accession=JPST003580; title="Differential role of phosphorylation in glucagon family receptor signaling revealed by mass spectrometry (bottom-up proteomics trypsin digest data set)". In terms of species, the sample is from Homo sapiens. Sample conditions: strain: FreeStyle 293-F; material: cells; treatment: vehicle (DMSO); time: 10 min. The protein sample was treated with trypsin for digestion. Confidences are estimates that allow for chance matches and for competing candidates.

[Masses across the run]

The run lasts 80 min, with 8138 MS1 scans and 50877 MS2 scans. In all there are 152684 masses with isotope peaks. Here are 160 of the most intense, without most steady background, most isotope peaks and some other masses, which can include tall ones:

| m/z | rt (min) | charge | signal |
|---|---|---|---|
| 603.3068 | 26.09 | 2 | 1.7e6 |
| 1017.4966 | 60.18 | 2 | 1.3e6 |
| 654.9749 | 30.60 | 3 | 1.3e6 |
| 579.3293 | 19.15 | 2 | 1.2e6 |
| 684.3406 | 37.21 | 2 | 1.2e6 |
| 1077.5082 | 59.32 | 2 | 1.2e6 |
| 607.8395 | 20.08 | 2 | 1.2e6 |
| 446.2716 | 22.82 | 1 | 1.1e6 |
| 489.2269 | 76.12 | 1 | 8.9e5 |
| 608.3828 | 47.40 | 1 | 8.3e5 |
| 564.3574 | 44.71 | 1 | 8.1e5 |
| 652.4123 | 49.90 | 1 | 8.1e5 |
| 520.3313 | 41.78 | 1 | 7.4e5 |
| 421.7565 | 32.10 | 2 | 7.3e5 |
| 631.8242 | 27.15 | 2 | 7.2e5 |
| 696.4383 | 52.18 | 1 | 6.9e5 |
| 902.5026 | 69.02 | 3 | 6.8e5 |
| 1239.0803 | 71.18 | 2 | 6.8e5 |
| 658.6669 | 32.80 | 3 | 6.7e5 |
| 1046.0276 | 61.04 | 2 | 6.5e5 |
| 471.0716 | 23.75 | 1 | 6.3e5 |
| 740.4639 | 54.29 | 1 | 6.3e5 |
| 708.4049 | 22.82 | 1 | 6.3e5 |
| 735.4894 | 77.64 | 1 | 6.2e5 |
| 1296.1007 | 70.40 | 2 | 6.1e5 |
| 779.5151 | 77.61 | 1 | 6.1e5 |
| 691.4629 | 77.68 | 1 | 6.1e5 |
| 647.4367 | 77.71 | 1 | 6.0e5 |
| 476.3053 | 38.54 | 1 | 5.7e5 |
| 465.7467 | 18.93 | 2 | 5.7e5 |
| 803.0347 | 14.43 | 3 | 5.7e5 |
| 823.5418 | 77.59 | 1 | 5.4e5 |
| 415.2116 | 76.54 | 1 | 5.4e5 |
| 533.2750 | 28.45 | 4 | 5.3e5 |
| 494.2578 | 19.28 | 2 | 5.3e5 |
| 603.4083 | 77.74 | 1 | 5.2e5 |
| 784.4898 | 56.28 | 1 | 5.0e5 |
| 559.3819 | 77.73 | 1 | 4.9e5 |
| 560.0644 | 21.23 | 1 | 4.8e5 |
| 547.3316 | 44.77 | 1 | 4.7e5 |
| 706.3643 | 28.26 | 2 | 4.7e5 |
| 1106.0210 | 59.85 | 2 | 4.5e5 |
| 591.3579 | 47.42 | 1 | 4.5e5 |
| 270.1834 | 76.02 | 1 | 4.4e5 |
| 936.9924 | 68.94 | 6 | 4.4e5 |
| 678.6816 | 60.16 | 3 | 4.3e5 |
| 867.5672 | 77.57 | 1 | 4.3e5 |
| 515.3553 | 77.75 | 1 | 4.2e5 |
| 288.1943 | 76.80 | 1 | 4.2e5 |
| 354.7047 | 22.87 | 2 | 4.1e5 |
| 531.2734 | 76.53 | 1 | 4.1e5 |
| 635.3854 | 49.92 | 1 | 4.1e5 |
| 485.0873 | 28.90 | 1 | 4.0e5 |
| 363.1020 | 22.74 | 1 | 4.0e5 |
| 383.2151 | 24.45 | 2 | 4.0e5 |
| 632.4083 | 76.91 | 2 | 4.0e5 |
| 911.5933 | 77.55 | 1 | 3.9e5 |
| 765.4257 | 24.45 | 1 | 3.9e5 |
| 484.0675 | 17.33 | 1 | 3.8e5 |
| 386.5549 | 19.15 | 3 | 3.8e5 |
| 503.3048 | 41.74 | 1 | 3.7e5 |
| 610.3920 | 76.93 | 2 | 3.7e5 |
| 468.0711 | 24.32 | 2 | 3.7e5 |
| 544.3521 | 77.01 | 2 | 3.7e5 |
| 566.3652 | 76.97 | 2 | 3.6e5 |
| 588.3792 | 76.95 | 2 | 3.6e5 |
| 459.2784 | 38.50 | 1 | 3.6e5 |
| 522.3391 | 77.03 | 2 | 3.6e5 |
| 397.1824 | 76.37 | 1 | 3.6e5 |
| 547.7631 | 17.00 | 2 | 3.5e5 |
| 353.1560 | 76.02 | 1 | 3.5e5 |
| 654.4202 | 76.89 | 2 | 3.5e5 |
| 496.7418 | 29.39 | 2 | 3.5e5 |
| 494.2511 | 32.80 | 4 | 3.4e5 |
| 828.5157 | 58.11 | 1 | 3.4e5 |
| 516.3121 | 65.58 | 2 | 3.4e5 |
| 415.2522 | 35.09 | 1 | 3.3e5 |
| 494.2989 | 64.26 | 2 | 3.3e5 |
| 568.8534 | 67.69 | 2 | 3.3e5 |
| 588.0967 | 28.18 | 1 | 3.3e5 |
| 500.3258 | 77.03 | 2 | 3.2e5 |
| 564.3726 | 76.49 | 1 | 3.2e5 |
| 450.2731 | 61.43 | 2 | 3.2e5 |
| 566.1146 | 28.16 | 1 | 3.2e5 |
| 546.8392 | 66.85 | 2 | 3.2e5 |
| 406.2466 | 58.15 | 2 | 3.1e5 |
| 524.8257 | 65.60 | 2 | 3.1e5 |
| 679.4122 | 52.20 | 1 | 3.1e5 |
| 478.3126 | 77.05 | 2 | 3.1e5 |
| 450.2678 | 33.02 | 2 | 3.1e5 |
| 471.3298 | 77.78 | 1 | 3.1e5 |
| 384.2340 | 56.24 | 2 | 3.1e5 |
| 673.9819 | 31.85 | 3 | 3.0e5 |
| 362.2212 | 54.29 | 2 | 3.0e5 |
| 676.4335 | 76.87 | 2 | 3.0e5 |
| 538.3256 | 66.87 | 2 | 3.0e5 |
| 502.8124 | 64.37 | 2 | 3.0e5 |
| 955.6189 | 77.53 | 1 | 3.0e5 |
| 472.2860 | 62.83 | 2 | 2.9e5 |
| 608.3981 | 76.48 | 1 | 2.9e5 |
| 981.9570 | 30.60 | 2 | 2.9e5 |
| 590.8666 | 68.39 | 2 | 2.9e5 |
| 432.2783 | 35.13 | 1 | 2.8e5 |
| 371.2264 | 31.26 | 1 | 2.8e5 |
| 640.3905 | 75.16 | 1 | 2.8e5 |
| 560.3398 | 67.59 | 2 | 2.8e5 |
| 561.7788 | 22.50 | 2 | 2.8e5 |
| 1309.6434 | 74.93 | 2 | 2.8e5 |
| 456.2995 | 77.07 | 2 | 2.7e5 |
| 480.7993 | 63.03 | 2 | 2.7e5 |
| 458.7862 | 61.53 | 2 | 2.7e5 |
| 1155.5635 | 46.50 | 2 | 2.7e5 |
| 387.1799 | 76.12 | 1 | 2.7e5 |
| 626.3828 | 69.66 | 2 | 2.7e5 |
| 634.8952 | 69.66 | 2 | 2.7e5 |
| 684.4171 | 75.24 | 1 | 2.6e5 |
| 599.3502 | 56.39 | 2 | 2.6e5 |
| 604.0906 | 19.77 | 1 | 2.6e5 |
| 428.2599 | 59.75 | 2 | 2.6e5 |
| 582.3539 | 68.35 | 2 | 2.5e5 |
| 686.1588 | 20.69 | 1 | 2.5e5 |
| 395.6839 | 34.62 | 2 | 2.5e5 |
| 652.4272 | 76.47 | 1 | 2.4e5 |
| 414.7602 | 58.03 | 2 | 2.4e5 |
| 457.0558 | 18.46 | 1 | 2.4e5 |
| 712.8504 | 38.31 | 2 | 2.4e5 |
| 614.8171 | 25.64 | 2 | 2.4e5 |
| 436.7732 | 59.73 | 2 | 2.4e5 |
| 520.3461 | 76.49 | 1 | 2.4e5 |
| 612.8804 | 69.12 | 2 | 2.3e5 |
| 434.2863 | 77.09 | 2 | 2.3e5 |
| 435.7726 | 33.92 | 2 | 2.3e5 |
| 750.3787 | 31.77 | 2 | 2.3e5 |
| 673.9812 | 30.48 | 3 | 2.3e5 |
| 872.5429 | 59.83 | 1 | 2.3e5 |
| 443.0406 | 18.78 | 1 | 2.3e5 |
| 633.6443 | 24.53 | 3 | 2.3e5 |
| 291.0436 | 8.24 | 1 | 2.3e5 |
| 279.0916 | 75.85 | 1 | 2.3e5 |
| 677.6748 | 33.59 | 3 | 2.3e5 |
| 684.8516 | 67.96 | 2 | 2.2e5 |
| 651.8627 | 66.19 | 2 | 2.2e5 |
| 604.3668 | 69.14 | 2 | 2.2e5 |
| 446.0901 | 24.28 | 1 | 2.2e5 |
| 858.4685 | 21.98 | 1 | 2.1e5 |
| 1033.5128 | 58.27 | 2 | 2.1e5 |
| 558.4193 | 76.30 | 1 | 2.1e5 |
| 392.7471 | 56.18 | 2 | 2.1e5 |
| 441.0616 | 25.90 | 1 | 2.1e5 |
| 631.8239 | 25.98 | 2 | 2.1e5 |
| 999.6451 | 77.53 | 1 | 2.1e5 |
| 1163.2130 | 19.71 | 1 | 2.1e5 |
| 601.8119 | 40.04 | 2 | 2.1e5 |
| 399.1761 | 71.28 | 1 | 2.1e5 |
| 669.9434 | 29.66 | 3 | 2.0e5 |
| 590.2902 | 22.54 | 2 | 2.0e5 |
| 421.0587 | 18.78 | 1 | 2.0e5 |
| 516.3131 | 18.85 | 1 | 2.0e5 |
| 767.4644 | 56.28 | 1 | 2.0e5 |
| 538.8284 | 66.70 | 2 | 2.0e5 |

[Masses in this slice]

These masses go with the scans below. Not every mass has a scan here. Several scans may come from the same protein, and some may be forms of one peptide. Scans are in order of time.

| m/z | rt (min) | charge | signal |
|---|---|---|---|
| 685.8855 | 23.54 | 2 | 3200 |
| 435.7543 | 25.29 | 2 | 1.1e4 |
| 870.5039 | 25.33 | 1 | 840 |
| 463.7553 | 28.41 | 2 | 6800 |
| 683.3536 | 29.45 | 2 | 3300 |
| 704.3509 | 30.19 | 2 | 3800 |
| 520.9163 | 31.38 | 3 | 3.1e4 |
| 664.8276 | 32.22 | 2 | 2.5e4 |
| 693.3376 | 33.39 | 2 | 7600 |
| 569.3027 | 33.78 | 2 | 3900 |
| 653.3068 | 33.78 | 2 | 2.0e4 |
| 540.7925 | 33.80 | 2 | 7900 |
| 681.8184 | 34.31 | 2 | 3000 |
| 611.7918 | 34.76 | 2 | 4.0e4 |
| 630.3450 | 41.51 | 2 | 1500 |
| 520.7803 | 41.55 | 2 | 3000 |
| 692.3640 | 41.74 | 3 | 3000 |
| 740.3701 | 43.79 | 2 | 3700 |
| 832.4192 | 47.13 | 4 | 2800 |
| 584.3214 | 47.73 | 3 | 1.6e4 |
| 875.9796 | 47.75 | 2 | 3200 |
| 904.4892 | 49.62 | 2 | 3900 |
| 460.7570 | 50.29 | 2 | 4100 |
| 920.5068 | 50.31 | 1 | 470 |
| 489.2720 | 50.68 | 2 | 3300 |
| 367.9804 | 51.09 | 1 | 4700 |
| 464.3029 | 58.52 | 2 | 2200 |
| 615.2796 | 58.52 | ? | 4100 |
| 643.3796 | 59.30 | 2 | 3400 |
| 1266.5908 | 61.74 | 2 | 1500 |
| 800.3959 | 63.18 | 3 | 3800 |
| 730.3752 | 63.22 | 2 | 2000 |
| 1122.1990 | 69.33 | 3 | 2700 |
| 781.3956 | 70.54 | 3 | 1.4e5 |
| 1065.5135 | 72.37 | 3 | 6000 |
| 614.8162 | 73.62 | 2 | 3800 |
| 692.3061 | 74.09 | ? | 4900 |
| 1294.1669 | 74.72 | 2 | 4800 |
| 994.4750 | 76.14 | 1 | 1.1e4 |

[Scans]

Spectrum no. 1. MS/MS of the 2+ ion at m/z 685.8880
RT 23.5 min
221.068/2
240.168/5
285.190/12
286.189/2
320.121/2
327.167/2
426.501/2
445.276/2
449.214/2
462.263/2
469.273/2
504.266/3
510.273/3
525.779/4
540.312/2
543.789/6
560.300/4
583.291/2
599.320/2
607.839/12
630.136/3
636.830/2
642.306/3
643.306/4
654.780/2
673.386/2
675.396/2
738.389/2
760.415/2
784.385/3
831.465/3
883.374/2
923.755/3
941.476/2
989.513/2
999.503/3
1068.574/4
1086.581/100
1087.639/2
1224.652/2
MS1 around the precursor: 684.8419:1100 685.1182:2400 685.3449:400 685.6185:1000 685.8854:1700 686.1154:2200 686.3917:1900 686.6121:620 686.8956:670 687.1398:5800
Likeliest peptide: unknown

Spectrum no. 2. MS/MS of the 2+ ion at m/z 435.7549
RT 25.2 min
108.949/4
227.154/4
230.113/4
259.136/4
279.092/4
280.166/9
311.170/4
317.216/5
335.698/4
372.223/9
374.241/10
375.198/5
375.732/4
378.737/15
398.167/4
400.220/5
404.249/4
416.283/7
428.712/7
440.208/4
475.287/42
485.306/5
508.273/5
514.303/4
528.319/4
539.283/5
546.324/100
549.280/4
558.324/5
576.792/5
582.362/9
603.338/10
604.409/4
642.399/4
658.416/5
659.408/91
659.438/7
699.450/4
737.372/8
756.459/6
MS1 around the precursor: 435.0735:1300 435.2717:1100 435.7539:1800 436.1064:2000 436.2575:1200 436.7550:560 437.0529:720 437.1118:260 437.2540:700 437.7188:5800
Likeliest peptide: (cam)-GPLATGGIK (confidence 90%)
From: Translation machinery-associated protein 7B (TMA7B, A0A024R1R8) (or a close relative)
Peak identities:
ion	m/z
internal ATG	230.11
y3	317.22
y4	374.24
y8 2+	378.74
y5	475.29
y6-H2O	528.32
y6	546.32
y7	659.41
y8	756.46

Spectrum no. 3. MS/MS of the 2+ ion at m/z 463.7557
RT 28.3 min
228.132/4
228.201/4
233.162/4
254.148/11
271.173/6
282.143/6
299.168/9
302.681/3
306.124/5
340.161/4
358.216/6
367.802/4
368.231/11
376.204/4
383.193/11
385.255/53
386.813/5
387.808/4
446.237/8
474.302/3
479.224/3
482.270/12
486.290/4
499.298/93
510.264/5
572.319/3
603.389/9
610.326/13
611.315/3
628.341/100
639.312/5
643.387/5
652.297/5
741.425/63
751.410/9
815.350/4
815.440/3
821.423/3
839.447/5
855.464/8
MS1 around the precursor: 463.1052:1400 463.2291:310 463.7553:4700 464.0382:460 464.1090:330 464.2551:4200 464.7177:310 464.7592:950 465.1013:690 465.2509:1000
Likeliest peptide: ANLENPIR (confidence 99%)
From: Pyruvate dehydrogenase protein X component, mitochondrial (PDHX, O00330)
Peak identities:
ion	m/z
internal NL	228.13
a3	271.17
b3-NH3	282.14
b3	299.17
y3-NH3	368.23
y3	385.26
y4-NH3	482.27
y4	499.30
y5-H2O	610.33
y5-NH3	611.32
y5	628.34
b6	639.31
y6	741.43
y7	855.46

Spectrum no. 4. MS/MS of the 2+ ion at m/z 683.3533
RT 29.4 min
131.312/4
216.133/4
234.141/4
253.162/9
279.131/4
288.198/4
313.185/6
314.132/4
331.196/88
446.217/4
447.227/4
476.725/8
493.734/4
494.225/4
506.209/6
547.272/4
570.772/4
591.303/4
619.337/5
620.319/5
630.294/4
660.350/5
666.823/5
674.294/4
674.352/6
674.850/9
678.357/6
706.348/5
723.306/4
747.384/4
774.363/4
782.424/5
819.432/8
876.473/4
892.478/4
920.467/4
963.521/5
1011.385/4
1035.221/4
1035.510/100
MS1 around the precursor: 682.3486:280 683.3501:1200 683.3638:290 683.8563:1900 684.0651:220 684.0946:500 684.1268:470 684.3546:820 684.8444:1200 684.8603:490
Likeliest peptide: (cam)-IRYESLTDPSK (confidence 50%); or IRYE(cam)SLTDPSK (confidence 15%); or something else (confidence 35%)
The peaks do not settle the modification site.
From: Heat shock protein HSP 90-beta (HSP90AB1, P08238) (or a close relative), if the peptide is right
Peak identities, taking the likeliest candidate:
ion	m/z
y2-H2O	216.13
y2	234.14
y3-H2O	313.19
internal TDP	314.13
y3	331.20
y4	446.22
y5	547.27
y6	660.35
precursor-H2O 2+	674.35
precursor-NH3 2+	674.85
a5	678.36
b5	706.35
y7	747.38
b6	819.43
a7	892.48
b7	920.47
b8	1035.51

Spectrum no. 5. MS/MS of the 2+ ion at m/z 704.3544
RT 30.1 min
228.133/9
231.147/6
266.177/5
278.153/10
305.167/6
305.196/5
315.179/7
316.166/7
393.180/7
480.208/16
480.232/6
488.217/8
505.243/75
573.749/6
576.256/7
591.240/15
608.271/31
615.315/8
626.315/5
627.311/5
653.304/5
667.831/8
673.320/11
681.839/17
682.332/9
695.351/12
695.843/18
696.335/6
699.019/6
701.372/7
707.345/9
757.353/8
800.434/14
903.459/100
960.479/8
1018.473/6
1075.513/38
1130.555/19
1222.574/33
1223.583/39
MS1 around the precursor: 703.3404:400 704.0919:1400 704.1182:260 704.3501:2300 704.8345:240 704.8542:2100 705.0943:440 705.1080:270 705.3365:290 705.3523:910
Likeliest peptide: (cam)-KFGDPVVQSDMK (confidence 90%)
From: Heat shock 70 kDa protein 1A (HSPA1A, P0DMV8)
Peak identities:
ion	m/z
internal VQ	228.13
y2	278.15
a2	305.20
b2-H2O	315.18
b2-NH3	316.17
y3	393.18
y4	480.21
b4-NH3	488.22
b4	505.24
y5-NH3	591.24
y5	608.27
internal PVVQSD	626.32
precursor-H2O 2+	695.35
precursor-NH3 2+	695.84
b6	701.37
y6	707.35
b7	800.43
y8	903.46
y9	1018.47
y10	1075.51
b10	1130.56
y11	1222.57
y11 13C	1223.58

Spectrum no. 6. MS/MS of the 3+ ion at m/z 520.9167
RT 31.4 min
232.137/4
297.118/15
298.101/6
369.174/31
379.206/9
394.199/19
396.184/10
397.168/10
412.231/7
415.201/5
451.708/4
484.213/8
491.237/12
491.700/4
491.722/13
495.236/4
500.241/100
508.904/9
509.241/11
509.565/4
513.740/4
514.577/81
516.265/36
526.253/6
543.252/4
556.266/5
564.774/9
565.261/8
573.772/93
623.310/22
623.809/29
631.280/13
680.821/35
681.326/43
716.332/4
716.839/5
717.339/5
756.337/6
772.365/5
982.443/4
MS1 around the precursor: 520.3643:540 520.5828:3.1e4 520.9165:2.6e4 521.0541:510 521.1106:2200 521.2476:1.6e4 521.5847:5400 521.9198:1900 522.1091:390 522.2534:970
Likeliest peptide: QADVFPDRDHFGR as its M+1 isotope (confidence 90%)
From: Methylcrotonoyl-CoA carboxylase beta chain, mitochondrial (MCCC2, Q9HCC0)
Peak identities:
ion	m/z
y2	232.14
b3-H2O	297.12
b3-NH3	298.10
y3	379.21
y6 2+	394.20
b4-H2O	396.18
b4-NH3	397.17
y7 2+	451.71
internal PDRD	484.21
y8-H2O 2+	491.24
y8-NH3 2+	491.72
y8 2+	500.24
b9-H2O 2+	513.74
precursor-H2O 3+	514.58
y4	516.27
b5-H2O	543.25
y9-H2O 2+	564.77
y9-NH3 2+	565.26
y9 2+	573.77
y10 2+	623.31
y10 2+ 13C	623.81
y5	631.28
y11 2+	680.82
y11 2+ 13C	681.33
y12 2+	716.33
y12 2+ 13C	716.84
y12 2+ 13C2	717.34
y8-NH3	982.44

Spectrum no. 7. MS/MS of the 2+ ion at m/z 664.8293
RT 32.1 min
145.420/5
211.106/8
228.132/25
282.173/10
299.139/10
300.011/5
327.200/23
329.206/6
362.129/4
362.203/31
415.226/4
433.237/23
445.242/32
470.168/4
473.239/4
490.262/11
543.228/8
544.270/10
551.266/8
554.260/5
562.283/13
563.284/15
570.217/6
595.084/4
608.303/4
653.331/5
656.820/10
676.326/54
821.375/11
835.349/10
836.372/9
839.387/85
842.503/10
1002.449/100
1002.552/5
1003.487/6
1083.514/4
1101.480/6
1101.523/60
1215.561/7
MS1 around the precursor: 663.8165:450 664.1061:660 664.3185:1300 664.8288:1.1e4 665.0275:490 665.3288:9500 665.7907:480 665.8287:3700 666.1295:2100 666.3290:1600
Likeliest peptide: INVYYNEATGGK (confidence 99%)
From: Tubulin beta-4B chain (TUBB4B, P68371)
Peak identities:
ion	m/z
b2-NH3	211.11
b2	228.13
b3	327.20
y4	362.20
y5-H2O	415.23
y5	433.24
b4-NH3	473.24
b4	490.26
y6-H2O	544.27
y10 2+	551.27
y6	562.28
internal YYNE	570.22
b5	653.33
y7	676.33
y8-H2O	821.38
y8	839.39
y9	1002.45
y10-H2O	1083.51
y10	1101.52
y11	1215.56

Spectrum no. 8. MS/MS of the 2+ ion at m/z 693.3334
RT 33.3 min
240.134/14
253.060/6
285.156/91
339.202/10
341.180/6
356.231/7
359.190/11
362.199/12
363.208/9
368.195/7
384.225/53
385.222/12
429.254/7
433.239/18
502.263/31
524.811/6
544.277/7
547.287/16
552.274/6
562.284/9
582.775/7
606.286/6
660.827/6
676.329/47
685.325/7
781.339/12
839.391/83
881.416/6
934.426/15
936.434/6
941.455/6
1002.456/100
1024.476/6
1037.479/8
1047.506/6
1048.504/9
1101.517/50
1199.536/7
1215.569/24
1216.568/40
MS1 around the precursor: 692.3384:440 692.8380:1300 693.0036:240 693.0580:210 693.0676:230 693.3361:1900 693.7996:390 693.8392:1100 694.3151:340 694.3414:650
Against scan 7, this peptide measures about 57.01 Da heavier. The peaks in common include that scan's y4, y5, y6, y7, y8, y9, y10 and y11.
Likeliest peptide: (cam)-INVYYNEATGGK (confidence 85%); or something else (confidence 15%)
From: Tubulin beta-4B chain (TUBB4B, P68371)
Peak identities:
ion	m/z
b2	285.16
a3	356.23
y4	362.20
b3	384.23
y5	433.24
y6-H2O	544.28
b4	547.29
y6	562.28
y7	676.33
y8	839.39
y9	1002.46
b8	1024.48
y10	1101.52
y11	1215.57

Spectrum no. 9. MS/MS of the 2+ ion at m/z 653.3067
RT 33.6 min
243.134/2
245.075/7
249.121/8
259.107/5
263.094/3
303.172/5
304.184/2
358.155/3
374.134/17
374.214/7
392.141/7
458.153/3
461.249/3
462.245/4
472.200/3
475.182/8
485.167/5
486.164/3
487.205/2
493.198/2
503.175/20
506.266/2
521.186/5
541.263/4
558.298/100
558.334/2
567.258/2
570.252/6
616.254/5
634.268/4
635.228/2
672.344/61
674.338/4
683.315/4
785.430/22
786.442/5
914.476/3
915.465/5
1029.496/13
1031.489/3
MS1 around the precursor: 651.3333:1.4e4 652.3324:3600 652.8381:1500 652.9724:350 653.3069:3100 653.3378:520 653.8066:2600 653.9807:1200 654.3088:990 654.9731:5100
Likeliest peptide: EFDELNPSAQR (confidence 99%)
From: Sarcoplasmic/endoplasmic reticulum calcium ATPase 2 (ATP2A2, P16615)
Peak identities:
ion	m/z
internal EL	243.13
internal DE	245.08
a2	249.12
b2-H2O	259.11
y2	303.17
b3-H2O	374.13
y3	374.21
b3	392.14
y4	461.25
internal DELN	472.20
b4-H2O	503.18
b4	521.19
y5-NH3	541.26
y5	558.30
b5-H2O	616.25
b5	634.27
y6	672.34
y7	785.43
y8	914.48
y9	1029.50

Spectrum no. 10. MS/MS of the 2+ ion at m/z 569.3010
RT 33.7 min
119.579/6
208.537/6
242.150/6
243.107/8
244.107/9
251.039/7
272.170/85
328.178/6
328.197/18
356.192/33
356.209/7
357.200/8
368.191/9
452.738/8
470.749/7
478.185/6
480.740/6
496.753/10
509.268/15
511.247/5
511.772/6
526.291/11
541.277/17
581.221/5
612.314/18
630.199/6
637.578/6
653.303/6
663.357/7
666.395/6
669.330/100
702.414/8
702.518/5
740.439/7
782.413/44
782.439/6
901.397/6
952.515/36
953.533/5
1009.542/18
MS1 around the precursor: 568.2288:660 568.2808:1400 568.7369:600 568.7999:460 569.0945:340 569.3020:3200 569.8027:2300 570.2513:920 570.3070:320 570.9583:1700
Likeliest peptide: (cam)-AGGLLGAGPDPR (confidence 85%); or something else (confidence 15%)
From: Decreased expression in renal and prostate cancer protein (DERPC, P0CG12)
Peak identities:
ion	m/z
internal LGA	242.15
b3	243.11
y2	272.17
a4	328.20
b4	356.19
y11-NH3 2+	496.75
b6	526.29
y5	541.28
y6	612.31
y7	669.33
y8	782.41
y10	952.52
y11	1009.54

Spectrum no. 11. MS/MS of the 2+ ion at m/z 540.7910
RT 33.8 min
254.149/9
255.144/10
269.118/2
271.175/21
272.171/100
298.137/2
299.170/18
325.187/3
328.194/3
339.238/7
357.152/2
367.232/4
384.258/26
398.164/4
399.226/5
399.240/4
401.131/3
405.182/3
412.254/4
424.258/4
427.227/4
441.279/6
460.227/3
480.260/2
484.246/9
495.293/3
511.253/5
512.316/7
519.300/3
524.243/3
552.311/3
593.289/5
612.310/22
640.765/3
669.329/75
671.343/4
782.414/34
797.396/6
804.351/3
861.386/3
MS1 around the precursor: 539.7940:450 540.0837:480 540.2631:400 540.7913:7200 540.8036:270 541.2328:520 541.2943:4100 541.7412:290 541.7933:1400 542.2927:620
Compared with scan 10, this peptide measures about 57.02 Da lighter. Recurring here: scan 10's y2, y6, y7 and y8. Moved by the same mass: scan 10's b4 to 299.17, y5 to 484.25 (y4 here).
Likeliest peptide: AGGLLGAGPDPR (confidence 90%)
From: Decreased expression in renal and prostate cancer protein (DERPC, P0CG12)
Peak identities:
ion	m/z
y2-NH3	255.14
a4	271.18
y2	272.17
b4	299.17
a5	384.26
b5	412.25
y4	484.25
y5-NH3	524.24
y6	612.31
y7	669.33
y8	782.41

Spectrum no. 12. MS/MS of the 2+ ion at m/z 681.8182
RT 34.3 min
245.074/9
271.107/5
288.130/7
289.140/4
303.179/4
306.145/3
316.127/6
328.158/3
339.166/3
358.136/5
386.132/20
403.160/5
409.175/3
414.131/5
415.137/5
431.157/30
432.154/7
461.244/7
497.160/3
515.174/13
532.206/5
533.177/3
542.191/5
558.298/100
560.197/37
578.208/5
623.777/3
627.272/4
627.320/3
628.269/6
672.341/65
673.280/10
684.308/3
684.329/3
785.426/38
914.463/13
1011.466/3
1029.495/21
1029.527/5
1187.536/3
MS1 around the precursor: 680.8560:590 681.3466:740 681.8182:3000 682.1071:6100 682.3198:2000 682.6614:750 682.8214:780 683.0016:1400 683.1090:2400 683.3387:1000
Likeliest peptide: E(cam)FDELNPSAQR (confidence 40%); or (cam)-EFDELNPSAQR (confidence 10%); or something else (confidence 50%)
The peaks do not settle the modification site.
From: Sarcoplasmic/endoplasmic reticulum calcium ATPase 2 (ATP2A2, P16615), if the peptide is right
Peak identities, taking the likeliest candidate:
ion	m/z
internal DE	245.07
y2	303.18
a2	306.15
b2-H2O	316.13
y6-NH3 2+	328.16
b3-H2O	431.16
y4	461.24
y5	558.30
b4-H2O	560.20
b4	578.21
y6	672.34
b5-H2O	673.28
y7	785.43
y8	914.46
y9	1029.50

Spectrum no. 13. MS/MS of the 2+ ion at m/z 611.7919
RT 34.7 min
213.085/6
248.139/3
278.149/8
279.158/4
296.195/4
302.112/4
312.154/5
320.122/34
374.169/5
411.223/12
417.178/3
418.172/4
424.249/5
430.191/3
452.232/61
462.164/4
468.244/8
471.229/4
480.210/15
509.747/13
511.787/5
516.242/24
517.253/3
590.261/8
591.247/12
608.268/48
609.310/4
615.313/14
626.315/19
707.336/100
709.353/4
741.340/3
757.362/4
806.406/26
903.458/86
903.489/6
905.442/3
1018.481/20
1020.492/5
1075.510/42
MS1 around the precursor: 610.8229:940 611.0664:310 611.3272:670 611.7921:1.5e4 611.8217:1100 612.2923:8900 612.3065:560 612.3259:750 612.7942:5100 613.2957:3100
Compared with scan 5, this peptide measures about 185.12 Da lighter. Shared peaks include scan 5's y2, y4, y5, y6, y8, y9 and y10. Shifted by that mass: scan 5's b4 to 320.12 (b3 here), b6 to 516.24 (b5 here), b7 to 615.31 (b6 here).
Likeliest peptide: FGDPVVQSDMK (confidence 99%)
From: Heat shock 70 kDa protein 1A (HSPA1A, P0DMV8)
Peak identities:
ion	m/z
internal DP	213.09
y2	278.15
internal PVV	296.20
b3-H2O	302.11
internal DPV	312.15
b3	320.12
internal DPVV	411.22
b4	417.18
internal VQSD	430.19
y8 2+	452.23
internal QSDM	462.16
y4	480.21
y9 2+	509.75
b5	516.24
y5-H2O	590.26
y5-NH3	591.25
y5	608.27
b6	615.31
internal PVVQSD	626.32
y6	707.34
y7	806.41
y8	903.46
y9	1018.48
y10	1075.51

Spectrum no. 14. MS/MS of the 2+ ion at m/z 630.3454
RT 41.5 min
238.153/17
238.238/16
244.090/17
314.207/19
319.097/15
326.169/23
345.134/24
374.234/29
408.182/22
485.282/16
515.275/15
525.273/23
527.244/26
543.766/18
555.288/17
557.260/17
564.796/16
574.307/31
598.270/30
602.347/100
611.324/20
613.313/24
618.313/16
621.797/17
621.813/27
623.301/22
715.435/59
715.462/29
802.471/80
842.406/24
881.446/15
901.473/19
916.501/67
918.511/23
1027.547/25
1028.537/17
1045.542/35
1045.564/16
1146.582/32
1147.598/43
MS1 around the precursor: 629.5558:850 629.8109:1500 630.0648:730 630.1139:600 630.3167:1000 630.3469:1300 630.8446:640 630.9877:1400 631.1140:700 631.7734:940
Likeliest peptide: ITENSIVENLK (confidence 99%)
From: Unconventional myosin-Ie (MYO1E, Q12965)
Peak identities:
ion	m/z
internal EN	244.09
b3-H2O	326.17
y3	374.23
b5-H2O	527.24
y10-H2O 2+	564.80
y5	602.35
y6	715.44
y7	802.47
y8	916.50
y9-H2O	1027.55
y9-NH3	1028.54
y9	1045.54
y10	1146.58

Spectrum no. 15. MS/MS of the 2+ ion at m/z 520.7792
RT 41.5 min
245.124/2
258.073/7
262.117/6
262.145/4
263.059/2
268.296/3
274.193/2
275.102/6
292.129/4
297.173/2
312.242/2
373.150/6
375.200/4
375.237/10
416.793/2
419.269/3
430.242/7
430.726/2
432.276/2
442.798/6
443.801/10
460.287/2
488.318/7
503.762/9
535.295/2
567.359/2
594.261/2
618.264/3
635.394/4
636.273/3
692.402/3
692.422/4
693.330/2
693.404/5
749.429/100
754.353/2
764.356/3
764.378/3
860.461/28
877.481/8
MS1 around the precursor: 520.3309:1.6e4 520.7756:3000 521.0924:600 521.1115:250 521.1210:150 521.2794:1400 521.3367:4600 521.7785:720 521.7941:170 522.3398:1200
Likeliest peptide: YQGGFLISR (confidence 99%)
From: Puromycin-sensitive aminopeptidase (NPEPPS, P55786)
Peak identities:
ion	m/z
y2-NH3	245.12
internal GGF	262.12
b2-NH3	275.10
b2	292.13
internal GGFL	375.20
y3	375.24
y8-H2O 2+	430.24
y8-NH3 2+	430.73
y4	488.32
y5	635.39
y6	692.40
y7	749.43
y8-NH3	860.46
y8	877.48

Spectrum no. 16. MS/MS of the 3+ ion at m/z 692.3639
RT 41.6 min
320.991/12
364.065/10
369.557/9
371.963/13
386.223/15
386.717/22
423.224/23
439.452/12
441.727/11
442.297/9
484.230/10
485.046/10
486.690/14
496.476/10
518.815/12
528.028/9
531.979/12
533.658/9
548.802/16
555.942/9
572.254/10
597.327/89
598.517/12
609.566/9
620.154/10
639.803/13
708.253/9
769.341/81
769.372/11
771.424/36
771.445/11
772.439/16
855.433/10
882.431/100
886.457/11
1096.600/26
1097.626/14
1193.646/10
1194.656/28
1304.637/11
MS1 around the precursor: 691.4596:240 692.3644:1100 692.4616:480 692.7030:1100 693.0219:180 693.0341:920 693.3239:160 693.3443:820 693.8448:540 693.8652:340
Likeliest peptide: (cam)-RAPEEELPPLDPEEIRK (confidence 25%); or something else (confidence 75%)
From: Isoform 2 of Ribonucleoprotein PTB-binding 1 (RAVER1, Q8IY67-2) (or a close relative), if the peptide is right
Peak identities:
ion	m/z
y6 2+	386.22
internal PPLD	423.22
b7 2+	441.73
y9 2+	548.80
y10 2+	597.33
b6	769.34
y6	771.45
b7	882.43
y7	886.46
y9	1096.60
y10	1193.65
b11	1304.64

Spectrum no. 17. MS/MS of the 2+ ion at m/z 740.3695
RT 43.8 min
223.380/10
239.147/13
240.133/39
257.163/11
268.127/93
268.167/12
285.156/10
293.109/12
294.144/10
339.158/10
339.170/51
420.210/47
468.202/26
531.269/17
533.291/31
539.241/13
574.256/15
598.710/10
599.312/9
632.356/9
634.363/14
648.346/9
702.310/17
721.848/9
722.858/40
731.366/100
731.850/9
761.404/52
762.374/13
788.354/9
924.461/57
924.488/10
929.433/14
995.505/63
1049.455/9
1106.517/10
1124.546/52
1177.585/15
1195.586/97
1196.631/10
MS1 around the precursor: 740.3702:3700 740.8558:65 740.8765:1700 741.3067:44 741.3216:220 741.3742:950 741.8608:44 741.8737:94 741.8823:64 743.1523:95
Likeliest peptide: no peptide assigned

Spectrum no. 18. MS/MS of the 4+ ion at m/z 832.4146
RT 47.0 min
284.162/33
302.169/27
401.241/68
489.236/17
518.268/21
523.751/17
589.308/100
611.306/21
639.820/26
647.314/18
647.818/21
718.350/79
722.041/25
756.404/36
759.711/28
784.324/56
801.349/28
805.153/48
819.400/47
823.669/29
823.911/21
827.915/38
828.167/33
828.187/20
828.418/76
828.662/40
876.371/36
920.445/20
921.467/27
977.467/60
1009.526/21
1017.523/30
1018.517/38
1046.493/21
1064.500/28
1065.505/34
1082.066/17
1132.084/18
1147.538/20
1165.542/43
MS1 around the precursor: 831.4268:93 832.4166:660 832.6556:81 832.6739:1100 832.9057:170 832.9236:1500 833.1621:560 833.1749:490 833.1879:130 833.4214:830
Likeliest peptide: (cam)-QTSSSRSVHLSEWQKNYFAITSGIC(cam)TGPK (confidence 15%); or QTSSSRSVH(cam)LSEWQKNYFAITSGIC(cam)TGPK (confidence 10%); or QTSSSRSVHLSEWQK(cam)NYFAITSGIC(cam)TGPK (confidence 5%); or something else (confidence 70%)
The peaks do not settle the modification site.
From: Fidgetin-like protein 1 (FIGNL1, Q6PIW4), if the peptide is right
Peak identities, taking the likeliest candidate:
ion	m/z
y3-NH3	284.16
y8	819.40
precursor-H2O 4+	827.92
precursor-NH3 4+	828.17
precursor-NH3 4+ 13C	828.42
precursor-NH3 4+ 13C2	828.66
y9	920.45
y17-NH3 2+	977.47
b19 2+	1147.54

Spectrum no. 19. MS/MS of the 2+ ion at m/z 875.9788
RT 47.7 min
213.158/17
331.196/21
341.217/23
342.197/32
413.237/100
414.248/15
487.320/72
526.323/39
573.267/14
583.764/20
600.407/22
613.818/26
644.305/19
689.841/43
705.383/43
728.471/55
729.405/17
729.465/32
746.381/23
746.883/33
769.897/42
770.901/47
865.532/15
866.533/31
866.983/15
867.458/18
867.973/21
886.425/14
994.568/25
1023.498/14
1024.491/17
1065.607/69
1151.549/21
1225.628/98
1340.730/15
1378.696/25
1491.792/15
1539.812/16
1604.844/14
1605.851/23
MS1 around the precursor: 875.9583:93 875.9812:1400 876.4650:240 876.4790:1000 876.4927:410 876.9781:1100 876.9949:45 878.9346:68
Likeliest peptide: LVEALC(cam)AEHQINLIK (confidence 99%)
From: Small ribosomal subunit protein eS12 (RPS12, P25398)
Peak identities:
ion	m/z
b2	213.16
internal INL	341.22
b3	342.20
b4	413.24
y4	487.32
b5	526.32
y5	600.41
b12 2+	689.84
y12 2+	705.38
y6	728.47
b13 2+	746.38
b13 2+ 13C	746.88
y13 2+	769.90
y7	865.53
precursor-H2O 2+	866.98
precursor-NH3 2+	867.46
b8	886.43
y8	994.57
b9	1023.50
y9	1065.61
b10	1151.55
y10	1225.63
b12	1378.70
b13	1491.79
b14	1604.84
b14 13C	1605.85

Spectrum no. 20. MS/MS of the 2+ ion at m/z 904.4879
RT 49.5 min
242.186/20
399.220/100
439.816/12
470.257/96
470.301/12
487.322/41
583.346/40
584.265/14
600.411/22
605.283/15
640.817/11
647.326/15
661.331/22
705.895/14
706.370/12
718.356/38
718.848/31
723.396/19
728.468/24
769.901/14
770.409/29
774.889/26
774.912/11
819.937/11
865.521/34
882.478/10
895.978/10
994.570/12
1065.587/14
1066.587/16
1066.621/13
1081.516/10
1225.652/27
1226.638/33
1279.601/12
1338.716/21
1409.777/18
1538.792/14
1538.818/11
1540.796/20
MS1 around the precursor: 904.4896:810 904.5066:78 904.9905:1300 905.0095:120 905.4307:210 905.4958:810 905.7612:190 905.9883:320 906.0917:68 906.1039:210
Relative to scan 19, this peptide measures about 57.02 Da heavier. The peaks in common include that scan's y4, y5, y6, y7, y8, y9, y10 and y13 2+. Shifted by that mass, divided by the ion's charge: that scan's b3 to 399.22, b4 to 470.26, b5 to 583.35, b12 2+ to 718.36, b13 2+ to 774.89.
Likeliest peptide: (cam)-LVEALC(cam)AEHQINLIK (confidence 75%); or something else (confidence 25%)
From: Small ribosomal subunit protein eS12 (RPS12, P25398), if the peptide is right
Peak identities:
ion	m/z
a2	242.19
b3	399.22
b4	470.26
y4-NH3	470.30
y4	487.32
b5	583.35
y5	600.41
b11 2+	661.33
b12 2+	718.36
y6	728.47
y13 2+	769.90
b13 2+	774.89
y7	865.52
precursor-NH3 2+	895.98
y8	994.57
y9	1065.59
y9 13C	1066.59
y10	1225.65
y11	1338.72
y12	1409.78
y13	1538.79

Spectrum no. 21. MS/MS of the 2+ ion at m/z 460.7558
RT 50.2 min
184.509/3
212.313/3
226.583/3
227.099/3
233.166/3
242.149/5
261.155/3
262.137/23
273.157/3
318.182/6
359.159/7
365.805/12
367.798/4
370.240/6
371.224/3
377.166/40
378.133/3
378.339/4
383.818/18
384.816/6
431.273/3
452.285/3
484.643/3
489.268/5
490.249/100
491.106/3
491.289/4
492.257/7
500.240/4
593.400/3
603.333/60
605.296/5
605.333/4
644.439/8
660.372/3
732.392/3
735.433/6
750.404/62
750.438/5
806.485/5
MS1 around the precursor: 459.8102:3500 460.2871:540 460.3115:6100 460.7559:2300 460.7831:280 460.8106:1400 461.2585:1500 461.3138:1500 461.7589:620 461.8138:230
Likeliest peptide: GLFIIDDK (confidence 99%)
From: Peroxiredoxin-1 (PRDX1, Q06830) (or a close relative)
Peak identities:
ion	m/z
y2	262.14
b3	318.18
y3-H2O	359.16
y3	377.17
b4	431.27
internal FIID	489.27
y4	490.25
y5	603.33
y6-H2O	732.39
y6	750.40

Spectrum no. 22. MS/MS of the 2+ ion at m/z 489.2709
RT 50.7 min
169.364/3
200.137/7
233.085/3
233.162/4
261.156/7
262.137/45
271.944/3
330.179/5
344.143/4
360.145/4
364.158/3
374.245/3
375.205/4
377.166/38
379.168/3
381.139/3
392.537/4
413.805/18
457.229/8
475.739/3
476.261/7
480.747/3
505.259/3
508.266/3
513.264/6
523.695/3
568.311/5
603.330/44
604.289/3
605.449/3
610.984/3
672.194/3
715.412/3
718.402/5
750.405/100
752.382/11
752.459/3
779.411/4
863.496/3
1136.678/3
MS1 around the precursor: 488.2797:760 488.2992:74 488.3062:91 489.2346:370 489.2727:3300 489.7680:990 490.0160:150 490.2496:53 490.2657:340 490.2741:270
Against scan 21, the neutral mass is about 57.03 Da heavier. Shared peaks include that scan's y2, y3, y5 and y6. Shifted by that mass: scan 21's b3 to 375.21.
Likeliest peptide: (cam)-GLFIIDDK (confidence 90%)
From: Peroxiredoxin-1 (PRDX1, Q06830) (or a close relative)
Peak identities:
ion	m/z
a2	200.14
y2	262.14
internal IDD	344.14
y3-NH3	360.15
internal LFI	374.25
b3	375.21
y3	377.17
internal IIDD	457.23
precursor-NH3 2+	480.75
y5	603.33
y6	750.41
y7	863.50

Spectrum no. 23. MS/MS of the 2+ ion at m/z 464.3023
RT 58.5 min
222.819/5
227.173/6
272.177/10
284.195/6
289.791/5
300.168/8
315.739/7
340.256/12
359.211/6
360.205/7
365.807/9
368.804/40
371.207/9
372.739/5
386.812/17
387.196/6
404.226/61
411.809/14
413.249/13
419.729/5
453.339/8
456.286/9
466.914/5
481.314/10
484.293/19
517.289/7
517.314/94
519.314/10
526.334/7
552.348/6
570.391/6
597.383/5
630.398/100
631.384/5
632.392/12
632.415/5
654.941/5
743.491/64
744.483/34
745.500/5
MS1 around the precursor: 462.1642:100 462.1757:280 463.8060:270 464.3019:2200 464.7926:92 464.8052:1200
Likeliest peptide: ALIIIWAK (confidence 40%); or (cam)-GIGKAIALK (confidence 20%); or something else (confidence 40%)
Different peptides fit this precursor.
Peak identities, taking the likeliest candidate:
ion	m/z
internal IW-CO	272.18
internal IW	300.17
internal IWA	371.21
y3-NH3	387.20
y3	404.23
internal IIWA	484.29
y4	517.31
y5	630.40
y6	743.49

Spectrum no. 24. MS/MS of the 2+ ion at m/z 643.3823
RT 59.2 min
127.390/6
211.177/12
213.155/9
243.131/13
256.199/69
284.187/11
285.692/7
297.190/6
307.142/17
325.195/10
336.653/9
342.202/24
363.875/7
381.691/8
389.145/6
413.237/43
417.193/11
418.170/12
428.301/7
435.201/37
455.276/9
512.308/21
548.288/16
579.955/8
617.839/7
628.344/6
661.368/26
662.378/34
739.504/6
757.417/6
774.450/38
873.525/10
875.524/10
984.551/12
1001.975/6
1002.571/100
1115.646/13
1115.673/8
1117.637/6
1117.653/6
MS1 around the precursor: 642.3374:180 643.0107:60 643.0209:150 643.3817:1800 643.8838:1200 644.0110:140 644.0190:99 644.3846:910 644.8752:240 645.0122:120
Likeliest peptide: (cam)-LLEVIILQC(cam)K (confidence 90%)
From: Importin-7 (IPO7, O95373) (or a close relative)
Peak identities:
ion	m/z
internal LE	243.13
a2	256.20
y2	307.14
internal LEV	342.20
b3	413.24
y3-H2O	417.19
y3-NH3	418.17
y3	435.20
b4	512.31
y4	548.29
y5	661.37
y6-NH3	757.42
y6	774.45
y7	873.53
y8-H2O	984.55
y8	1002.57
y9	1115.65

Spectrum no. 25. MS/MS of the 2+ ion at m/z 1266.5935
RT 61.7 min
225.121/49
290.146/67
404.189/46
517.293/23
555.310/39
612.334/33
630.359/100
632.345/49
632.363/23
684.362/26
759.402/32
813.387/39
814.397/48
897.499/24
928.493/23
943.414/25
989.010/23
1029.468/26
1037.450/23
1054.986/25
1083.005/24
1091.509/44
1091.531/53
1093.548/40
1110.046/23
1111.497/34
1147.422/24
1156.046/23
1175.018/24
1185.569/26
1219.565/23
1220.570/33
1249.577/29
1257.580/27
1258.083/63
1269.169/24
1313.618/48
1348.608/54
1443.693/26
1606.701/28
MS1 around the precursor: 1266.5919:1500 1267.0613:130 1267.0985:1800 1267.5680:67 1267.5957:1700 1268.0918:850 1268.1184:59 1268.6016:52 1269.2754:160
Likeliest peptide: IAQLEEELEEEQSNMELLNDR (confidence 99%)
From: Myosin-10 (MYH10, P35580)
Peak identities:
ion	m/z
y2	290.15
y3	404.19
b5	555.31
y5-H2O	612.33
y5	630.36
b6	684.36
y6	759.40
b7	813.39
y9	1091.51
y10	1219.57
y10 13C	1220.57
precursor-H2O 2+	1257.58
precursor-NH3 2+	1258.08
b11	1313.62
y11	1348.61
y13	1606.70

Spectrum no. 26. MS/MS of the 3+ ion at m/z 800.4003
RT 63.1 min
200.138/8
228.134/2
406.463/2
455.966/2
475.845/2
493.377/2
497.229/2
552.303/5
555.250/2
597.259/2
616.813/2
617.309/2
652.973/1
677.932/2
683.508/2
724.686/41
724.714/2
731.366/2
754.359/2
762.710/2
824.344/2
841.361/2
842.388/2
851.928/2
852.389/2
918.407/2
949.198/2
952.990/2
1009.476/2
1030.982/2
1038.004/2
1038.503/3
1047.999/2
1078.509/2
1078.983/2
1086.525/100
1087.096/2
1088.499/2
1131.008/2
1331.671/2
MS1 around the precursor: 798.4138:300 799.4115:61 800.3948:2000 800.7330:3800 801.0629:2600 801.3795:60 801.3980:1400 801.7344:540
Likeliest peptide: no reliable match

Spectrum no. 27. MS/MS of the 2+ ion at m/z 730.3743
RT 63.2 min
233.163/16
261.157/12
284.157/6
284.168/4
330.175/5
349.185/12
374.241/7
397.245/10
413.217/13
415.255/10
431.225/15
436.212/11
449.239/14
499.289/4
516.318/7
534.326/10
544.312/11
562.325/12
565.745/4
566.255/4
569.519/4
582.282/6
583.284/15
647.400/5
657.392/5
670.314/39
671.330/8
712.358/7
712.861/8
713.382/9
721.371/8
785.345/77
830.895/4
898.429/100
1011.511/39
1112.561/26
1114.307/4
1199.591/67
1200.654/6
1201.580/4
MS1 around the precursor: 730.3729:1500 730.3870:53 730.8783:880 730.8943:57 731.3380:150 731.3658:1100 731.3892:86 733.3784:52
Likeliest peptide: FLSTLLDSFSSSR (confidence 99%)
From: E3 ubiquitin-protein ligase listerin (LTN1, O94822)
Peak identities:
ion	m/z
a2	233.16
b2	261.16
y3	349.19
internal LSTL	415.26
b4-H2O	431.23
y4	436.21
b4	449.24
a5	534.33
b5-H2O	544.31
b5	562.33
y5-NH3	566.26
y5	583.28
b6-H2O	657.39
y6	670.31
precursor-H2O 2+	721.37
y7	785.35
y8	898.43
y9	1011.51
y10	1112.56
y11	1199.59

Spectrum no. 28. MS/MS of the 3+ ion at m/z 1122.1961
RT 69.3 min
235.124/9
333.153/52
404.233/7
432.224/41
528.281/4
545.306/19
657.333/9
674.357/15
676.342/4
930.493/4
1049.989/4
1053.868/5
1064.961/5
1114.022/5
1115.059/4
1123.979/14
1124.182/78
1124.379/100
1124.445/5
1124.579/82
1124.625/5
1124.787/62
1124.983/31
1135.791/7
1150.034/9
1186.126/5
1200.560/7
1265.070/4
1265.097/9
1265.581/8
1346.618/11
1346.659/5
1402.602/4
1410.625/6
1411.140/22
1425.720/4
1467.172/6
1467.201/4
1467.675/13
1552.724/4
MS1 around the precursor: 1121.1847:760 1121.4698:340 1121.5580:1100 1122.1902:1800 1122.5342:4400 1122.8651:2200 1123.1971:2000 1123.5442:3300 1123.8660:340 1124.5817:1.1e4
Likeliest peptide: (cam)-GFAVLEYETAEMAEEAQQQADGLSLGGSHLR (confidence 35%); or something else (confidence 65%)
From: Isoform 2 of Ribonucleoprotein PTB-binding 1 (RAVER1, Q8IY67-2) (or a close relative), if the peptide is right
Peak identities:
ion	m/z
b3	333.15
b4	432.22
b5	545.31
b6	674.36
y21 2+	1114.02
y26 2+	1410.63
y27 2+	1467.17
y27 2+ 13C	1467.68

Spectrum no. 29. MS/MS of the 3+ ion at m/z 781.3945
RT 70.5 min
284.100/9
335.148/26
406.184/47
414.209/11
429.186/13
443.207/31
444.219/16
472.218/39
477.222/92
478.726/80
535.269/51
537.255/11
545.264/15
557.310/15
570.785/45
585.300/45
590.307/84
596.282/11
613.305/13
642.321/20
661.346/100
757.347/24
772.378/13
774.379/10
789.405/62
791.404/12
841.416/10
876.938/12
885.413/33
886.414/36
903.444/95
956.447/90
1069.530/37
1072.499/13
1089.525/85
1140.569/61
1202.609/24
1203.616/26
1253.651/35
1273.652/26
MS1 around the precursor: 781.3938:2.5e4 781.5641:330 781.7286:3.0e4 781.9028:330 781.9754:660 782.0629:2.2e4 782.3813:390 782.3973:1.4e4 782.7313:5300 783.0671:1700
Likeliest peptide: LNNALGEEVEALISELC(cam)KPNE (confidence 60%); or something else (confidence 40%)
From: Protein Shroom3 (SHROOM3, Q8TF72), if the peptide is right
Peak identities:
ion	m/z
y9 2+	545.26
b8	841.42
b10	1069.53
y9-NH3	1072.50
y9	1089.53
b11	1140.57
y10	1202.61
y10 13C	1203.62
b12	1253.65
y11	1273.65

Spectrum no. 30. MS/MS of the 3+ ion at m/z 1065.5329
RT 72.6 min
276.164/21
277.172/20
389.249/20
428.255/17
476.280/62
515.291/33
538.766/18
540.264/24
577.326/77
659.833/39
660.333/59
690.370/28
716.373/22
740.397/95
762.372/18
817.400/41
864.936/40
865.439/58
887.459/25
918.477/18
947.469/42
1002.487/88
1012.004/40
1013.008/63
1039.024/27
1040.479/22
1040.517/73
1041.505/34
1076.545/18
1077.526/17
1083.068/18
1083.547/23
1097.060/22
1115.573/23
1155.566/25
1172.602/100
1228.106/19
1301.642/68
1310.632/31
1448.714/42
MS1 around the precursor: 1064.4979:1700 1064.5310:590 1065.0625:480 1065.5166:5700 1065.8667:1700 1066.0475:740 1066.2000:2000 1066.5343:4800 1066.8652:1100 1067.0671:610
Likeliest peptide: (cam)-RTLSSSTQASLEIDSLFEGIDFYTSITR (confidence 65%); or something else (confidence 35%)
From: Heat shock 70 kDa protein 1A (HSPA1A, P0DMV8), if the peptide is right
Peak identities:
ion	m/z
y2	276.16
y3	389.25
b3	428.26
y4	476.28
b4	515.29
b10 2+	538.77
y5	577.33
b12 2+	659.83
b12 2+ 13C	660.33
b13 2+	716.37
y6	740.40
b15 2+	817.40
b16-H2O 2+	864.94
b16-NH3 2+	865.44
y7	887.46
b8	918.48
b17 2+	947.47
y8	1002.49
b18 2+	1012.00
b19 2+	1040.52
b10	1076.55
b20 2+	1097.06
y9	1115.57
y10-NH3	1155.57
y10	1172.60
b22 2+	1228.11
y11	1301.64
y12	1448.71

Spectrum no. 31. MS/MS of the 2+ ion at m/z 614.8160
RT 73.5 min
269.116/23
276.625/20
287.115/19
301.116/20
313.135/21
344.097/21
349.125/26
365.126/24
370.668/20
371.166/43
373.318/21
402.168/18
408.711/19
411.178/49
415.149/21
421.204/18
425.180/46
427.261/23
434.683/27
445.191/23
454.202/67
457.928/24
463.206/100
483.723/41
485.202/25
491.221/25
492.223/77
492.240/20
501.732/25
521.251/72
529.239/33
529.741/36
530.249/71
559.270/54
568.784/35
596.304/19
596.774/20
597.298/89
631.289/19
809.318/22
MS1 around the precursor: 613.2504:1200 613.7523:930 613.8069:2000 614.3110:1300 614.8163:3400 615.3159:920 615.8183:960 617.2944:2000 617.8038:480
Likeliest peptide: not identified

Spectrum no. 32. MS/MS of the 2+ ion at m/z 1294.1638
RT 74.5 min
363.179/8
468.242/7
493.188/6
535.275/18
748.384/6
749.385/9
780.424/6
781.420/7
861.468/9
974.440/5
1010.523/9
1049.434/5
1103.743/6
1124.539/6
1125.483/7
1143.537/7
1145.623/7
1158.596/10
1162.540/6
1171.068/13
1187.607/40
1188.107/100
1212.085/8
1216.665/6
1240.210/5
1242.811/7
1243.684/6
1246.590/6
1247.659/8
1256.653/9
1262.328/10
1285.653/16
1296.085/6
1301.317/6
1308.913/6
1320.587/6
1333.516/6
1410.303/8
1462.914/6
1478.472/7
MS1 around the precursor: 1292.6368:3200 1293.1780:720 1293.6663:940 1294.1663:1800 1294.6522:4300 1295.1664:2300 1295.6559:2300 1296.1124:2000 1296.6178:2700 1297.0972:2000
Likeliest peptide: (cam)-GVPQIEVTFDIDANGILNVTATDK (confidence 40%); or something else (confidence 60%)
From: Heat shock 70 kDa protein 1A (HSPA1A, P0DMV8) (or a close relative), if the peptide is right
Peak identities:
ion	m/z
internal PQIE	468.24
y5	535.28
y7	748.38
b7	780.42
y8	861.47
b9-H2O	1010.52
y11	1145.62
y22 2+	1187.61
y22 2+ 13C	1188.11
y12	1216.67
b11	1256.65
precursor-NH3 2+	1285.65

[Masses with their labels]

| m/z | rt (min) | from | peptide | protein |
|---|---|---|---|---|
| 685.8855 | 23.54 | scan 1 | unlabelled | - |
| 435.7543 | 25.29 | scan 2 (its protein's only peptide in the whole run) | (cam)-GPLATGGIK | TMA7B (or a close relative) (rests on one peptide) |
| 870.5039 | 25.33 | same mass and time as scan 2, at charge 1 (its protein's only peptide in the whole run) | (cam)-GPLATGGIK | TMA7B (or a close relative) (rests on one peptide) |
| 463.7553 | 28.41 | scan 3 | ANLENPIR | PDHX |
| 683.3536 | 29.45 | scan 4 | (cam)-IRYESLTDPSK (only a guess) | HSP90AB1 (or a close relative), if the peptide is right |
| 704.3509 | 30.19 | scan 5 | (cam)-KFGDPVVQSDMK | HSPA1A |
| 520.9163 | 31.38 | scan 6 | QADVFPDRDHFGR as its M+1 isotope | MCCC2 |
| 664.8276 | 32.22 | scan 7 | INVYYNEATGGK | TUBB4B |
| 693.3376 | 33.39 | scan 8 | (cam)-INVYYNEATGGK | TUBB4B |
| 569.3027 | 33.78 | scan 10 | (cam)-AGGLLGAGPDPR | DERPC |
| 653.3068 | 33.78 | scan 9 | EFDELNPSAQR | ATP2A2 |
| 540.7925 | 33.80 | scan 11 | AGGLLGAGPDPR | DERPC |
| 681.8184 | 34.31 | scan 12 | E(cam)FDELNPSAQR (only a guess) | ATP2A2, if the peptide is right |
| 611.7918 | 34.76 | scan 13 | FGDPVVQSDMK | HSPA1A |
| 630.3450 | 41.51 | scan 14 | ITENSIVENLK | MYO1E |
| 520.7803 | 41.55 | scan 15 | YQGGFLISR | NPEPPS |
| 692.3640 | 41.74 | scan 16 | (cam)-RAPEEELPPLDPEEIRK (only a guess) | RAVER1 (or a close relative), if the peptide is right |
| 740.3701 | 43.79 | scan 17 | unlabelled | - |
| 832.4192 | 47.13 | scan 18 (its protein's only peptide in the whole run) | (cam)-QTSSSRSVHLSEWQKNYFAITSGIC(cam)TGPK (only a guess) | FIGNL1, if the peptide is right (rests on one peptide) |
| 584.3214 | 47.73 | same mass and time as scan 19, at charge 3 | LVEALC(cam)AEHQINLIK | RPS12 |
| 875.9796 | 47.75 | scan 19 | LVEALC(cam)AEHQINLIK | RPS12 |
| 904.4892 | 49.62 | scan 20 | (cam)-LVEALC(cam)AEHQINLIK (uncertain) | RPS12, if the peptide is right |
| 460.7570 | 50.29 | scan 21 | GLFIIDDK | PRDX1 (or a close relative) |
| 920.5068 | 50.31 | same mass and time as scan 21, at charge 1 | GLFIIDDK | PRDX1 (or a close relative) |
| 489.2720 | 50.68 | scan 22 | (cam)-GLFIIDDK | PRDX1 (or a close relative) |
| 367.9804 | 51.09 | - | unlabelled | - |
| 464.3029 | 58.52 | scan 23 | ALIIIWAK (only a guess) | - |
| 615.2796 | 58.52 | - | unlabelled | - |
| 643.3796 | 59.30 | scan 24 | (cam)-LLEVIILQC(cam)K | IPO7 (or a close relative) |
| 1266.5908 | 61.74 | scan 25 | IAQLEEELEEEQSNMELLNDR | MYH10 |
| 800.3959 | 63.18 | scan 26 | unlabelled | - |
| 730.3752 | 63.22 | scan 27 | FLSTLLDSFSSSR | LTN1 |
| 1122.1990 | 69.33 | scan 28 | (cam)-GFAVLEYETAEMAEEAQQQADGLSLGGSHLR (only a guess) | RAVER1 (or a close relative), if the peptide is right |
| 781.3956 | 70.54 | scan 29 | LNNALGEEVEALISELC(cam)KPNE (uncertain) | SHROOM3, if the peptide is right |
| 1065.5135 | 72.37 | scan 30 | (cam)-RTLSSSTQASLEIDSLFEGIDFYTSITR (uncertain) | HSPA1A, if the peptide is right |
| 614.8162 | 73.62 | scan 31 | unlabelled | - |
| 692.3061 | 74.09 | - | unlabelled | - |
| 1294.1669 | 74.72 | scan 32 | (cam)-GVPQIEVTFDIDANGILNVTATDK (only a guess) | HSPA1A (or a close relative), if the peptide is right |
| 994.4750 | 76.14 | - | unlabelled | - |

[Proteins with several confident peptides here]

- Scans 5 and 13: 2 peptides of Heat shock 70 kDa protein 1A (HSPA1A, P0DMV8). These scans cover residues 77-88 of its 641 residues. Scans 30 and 32 may belong here too.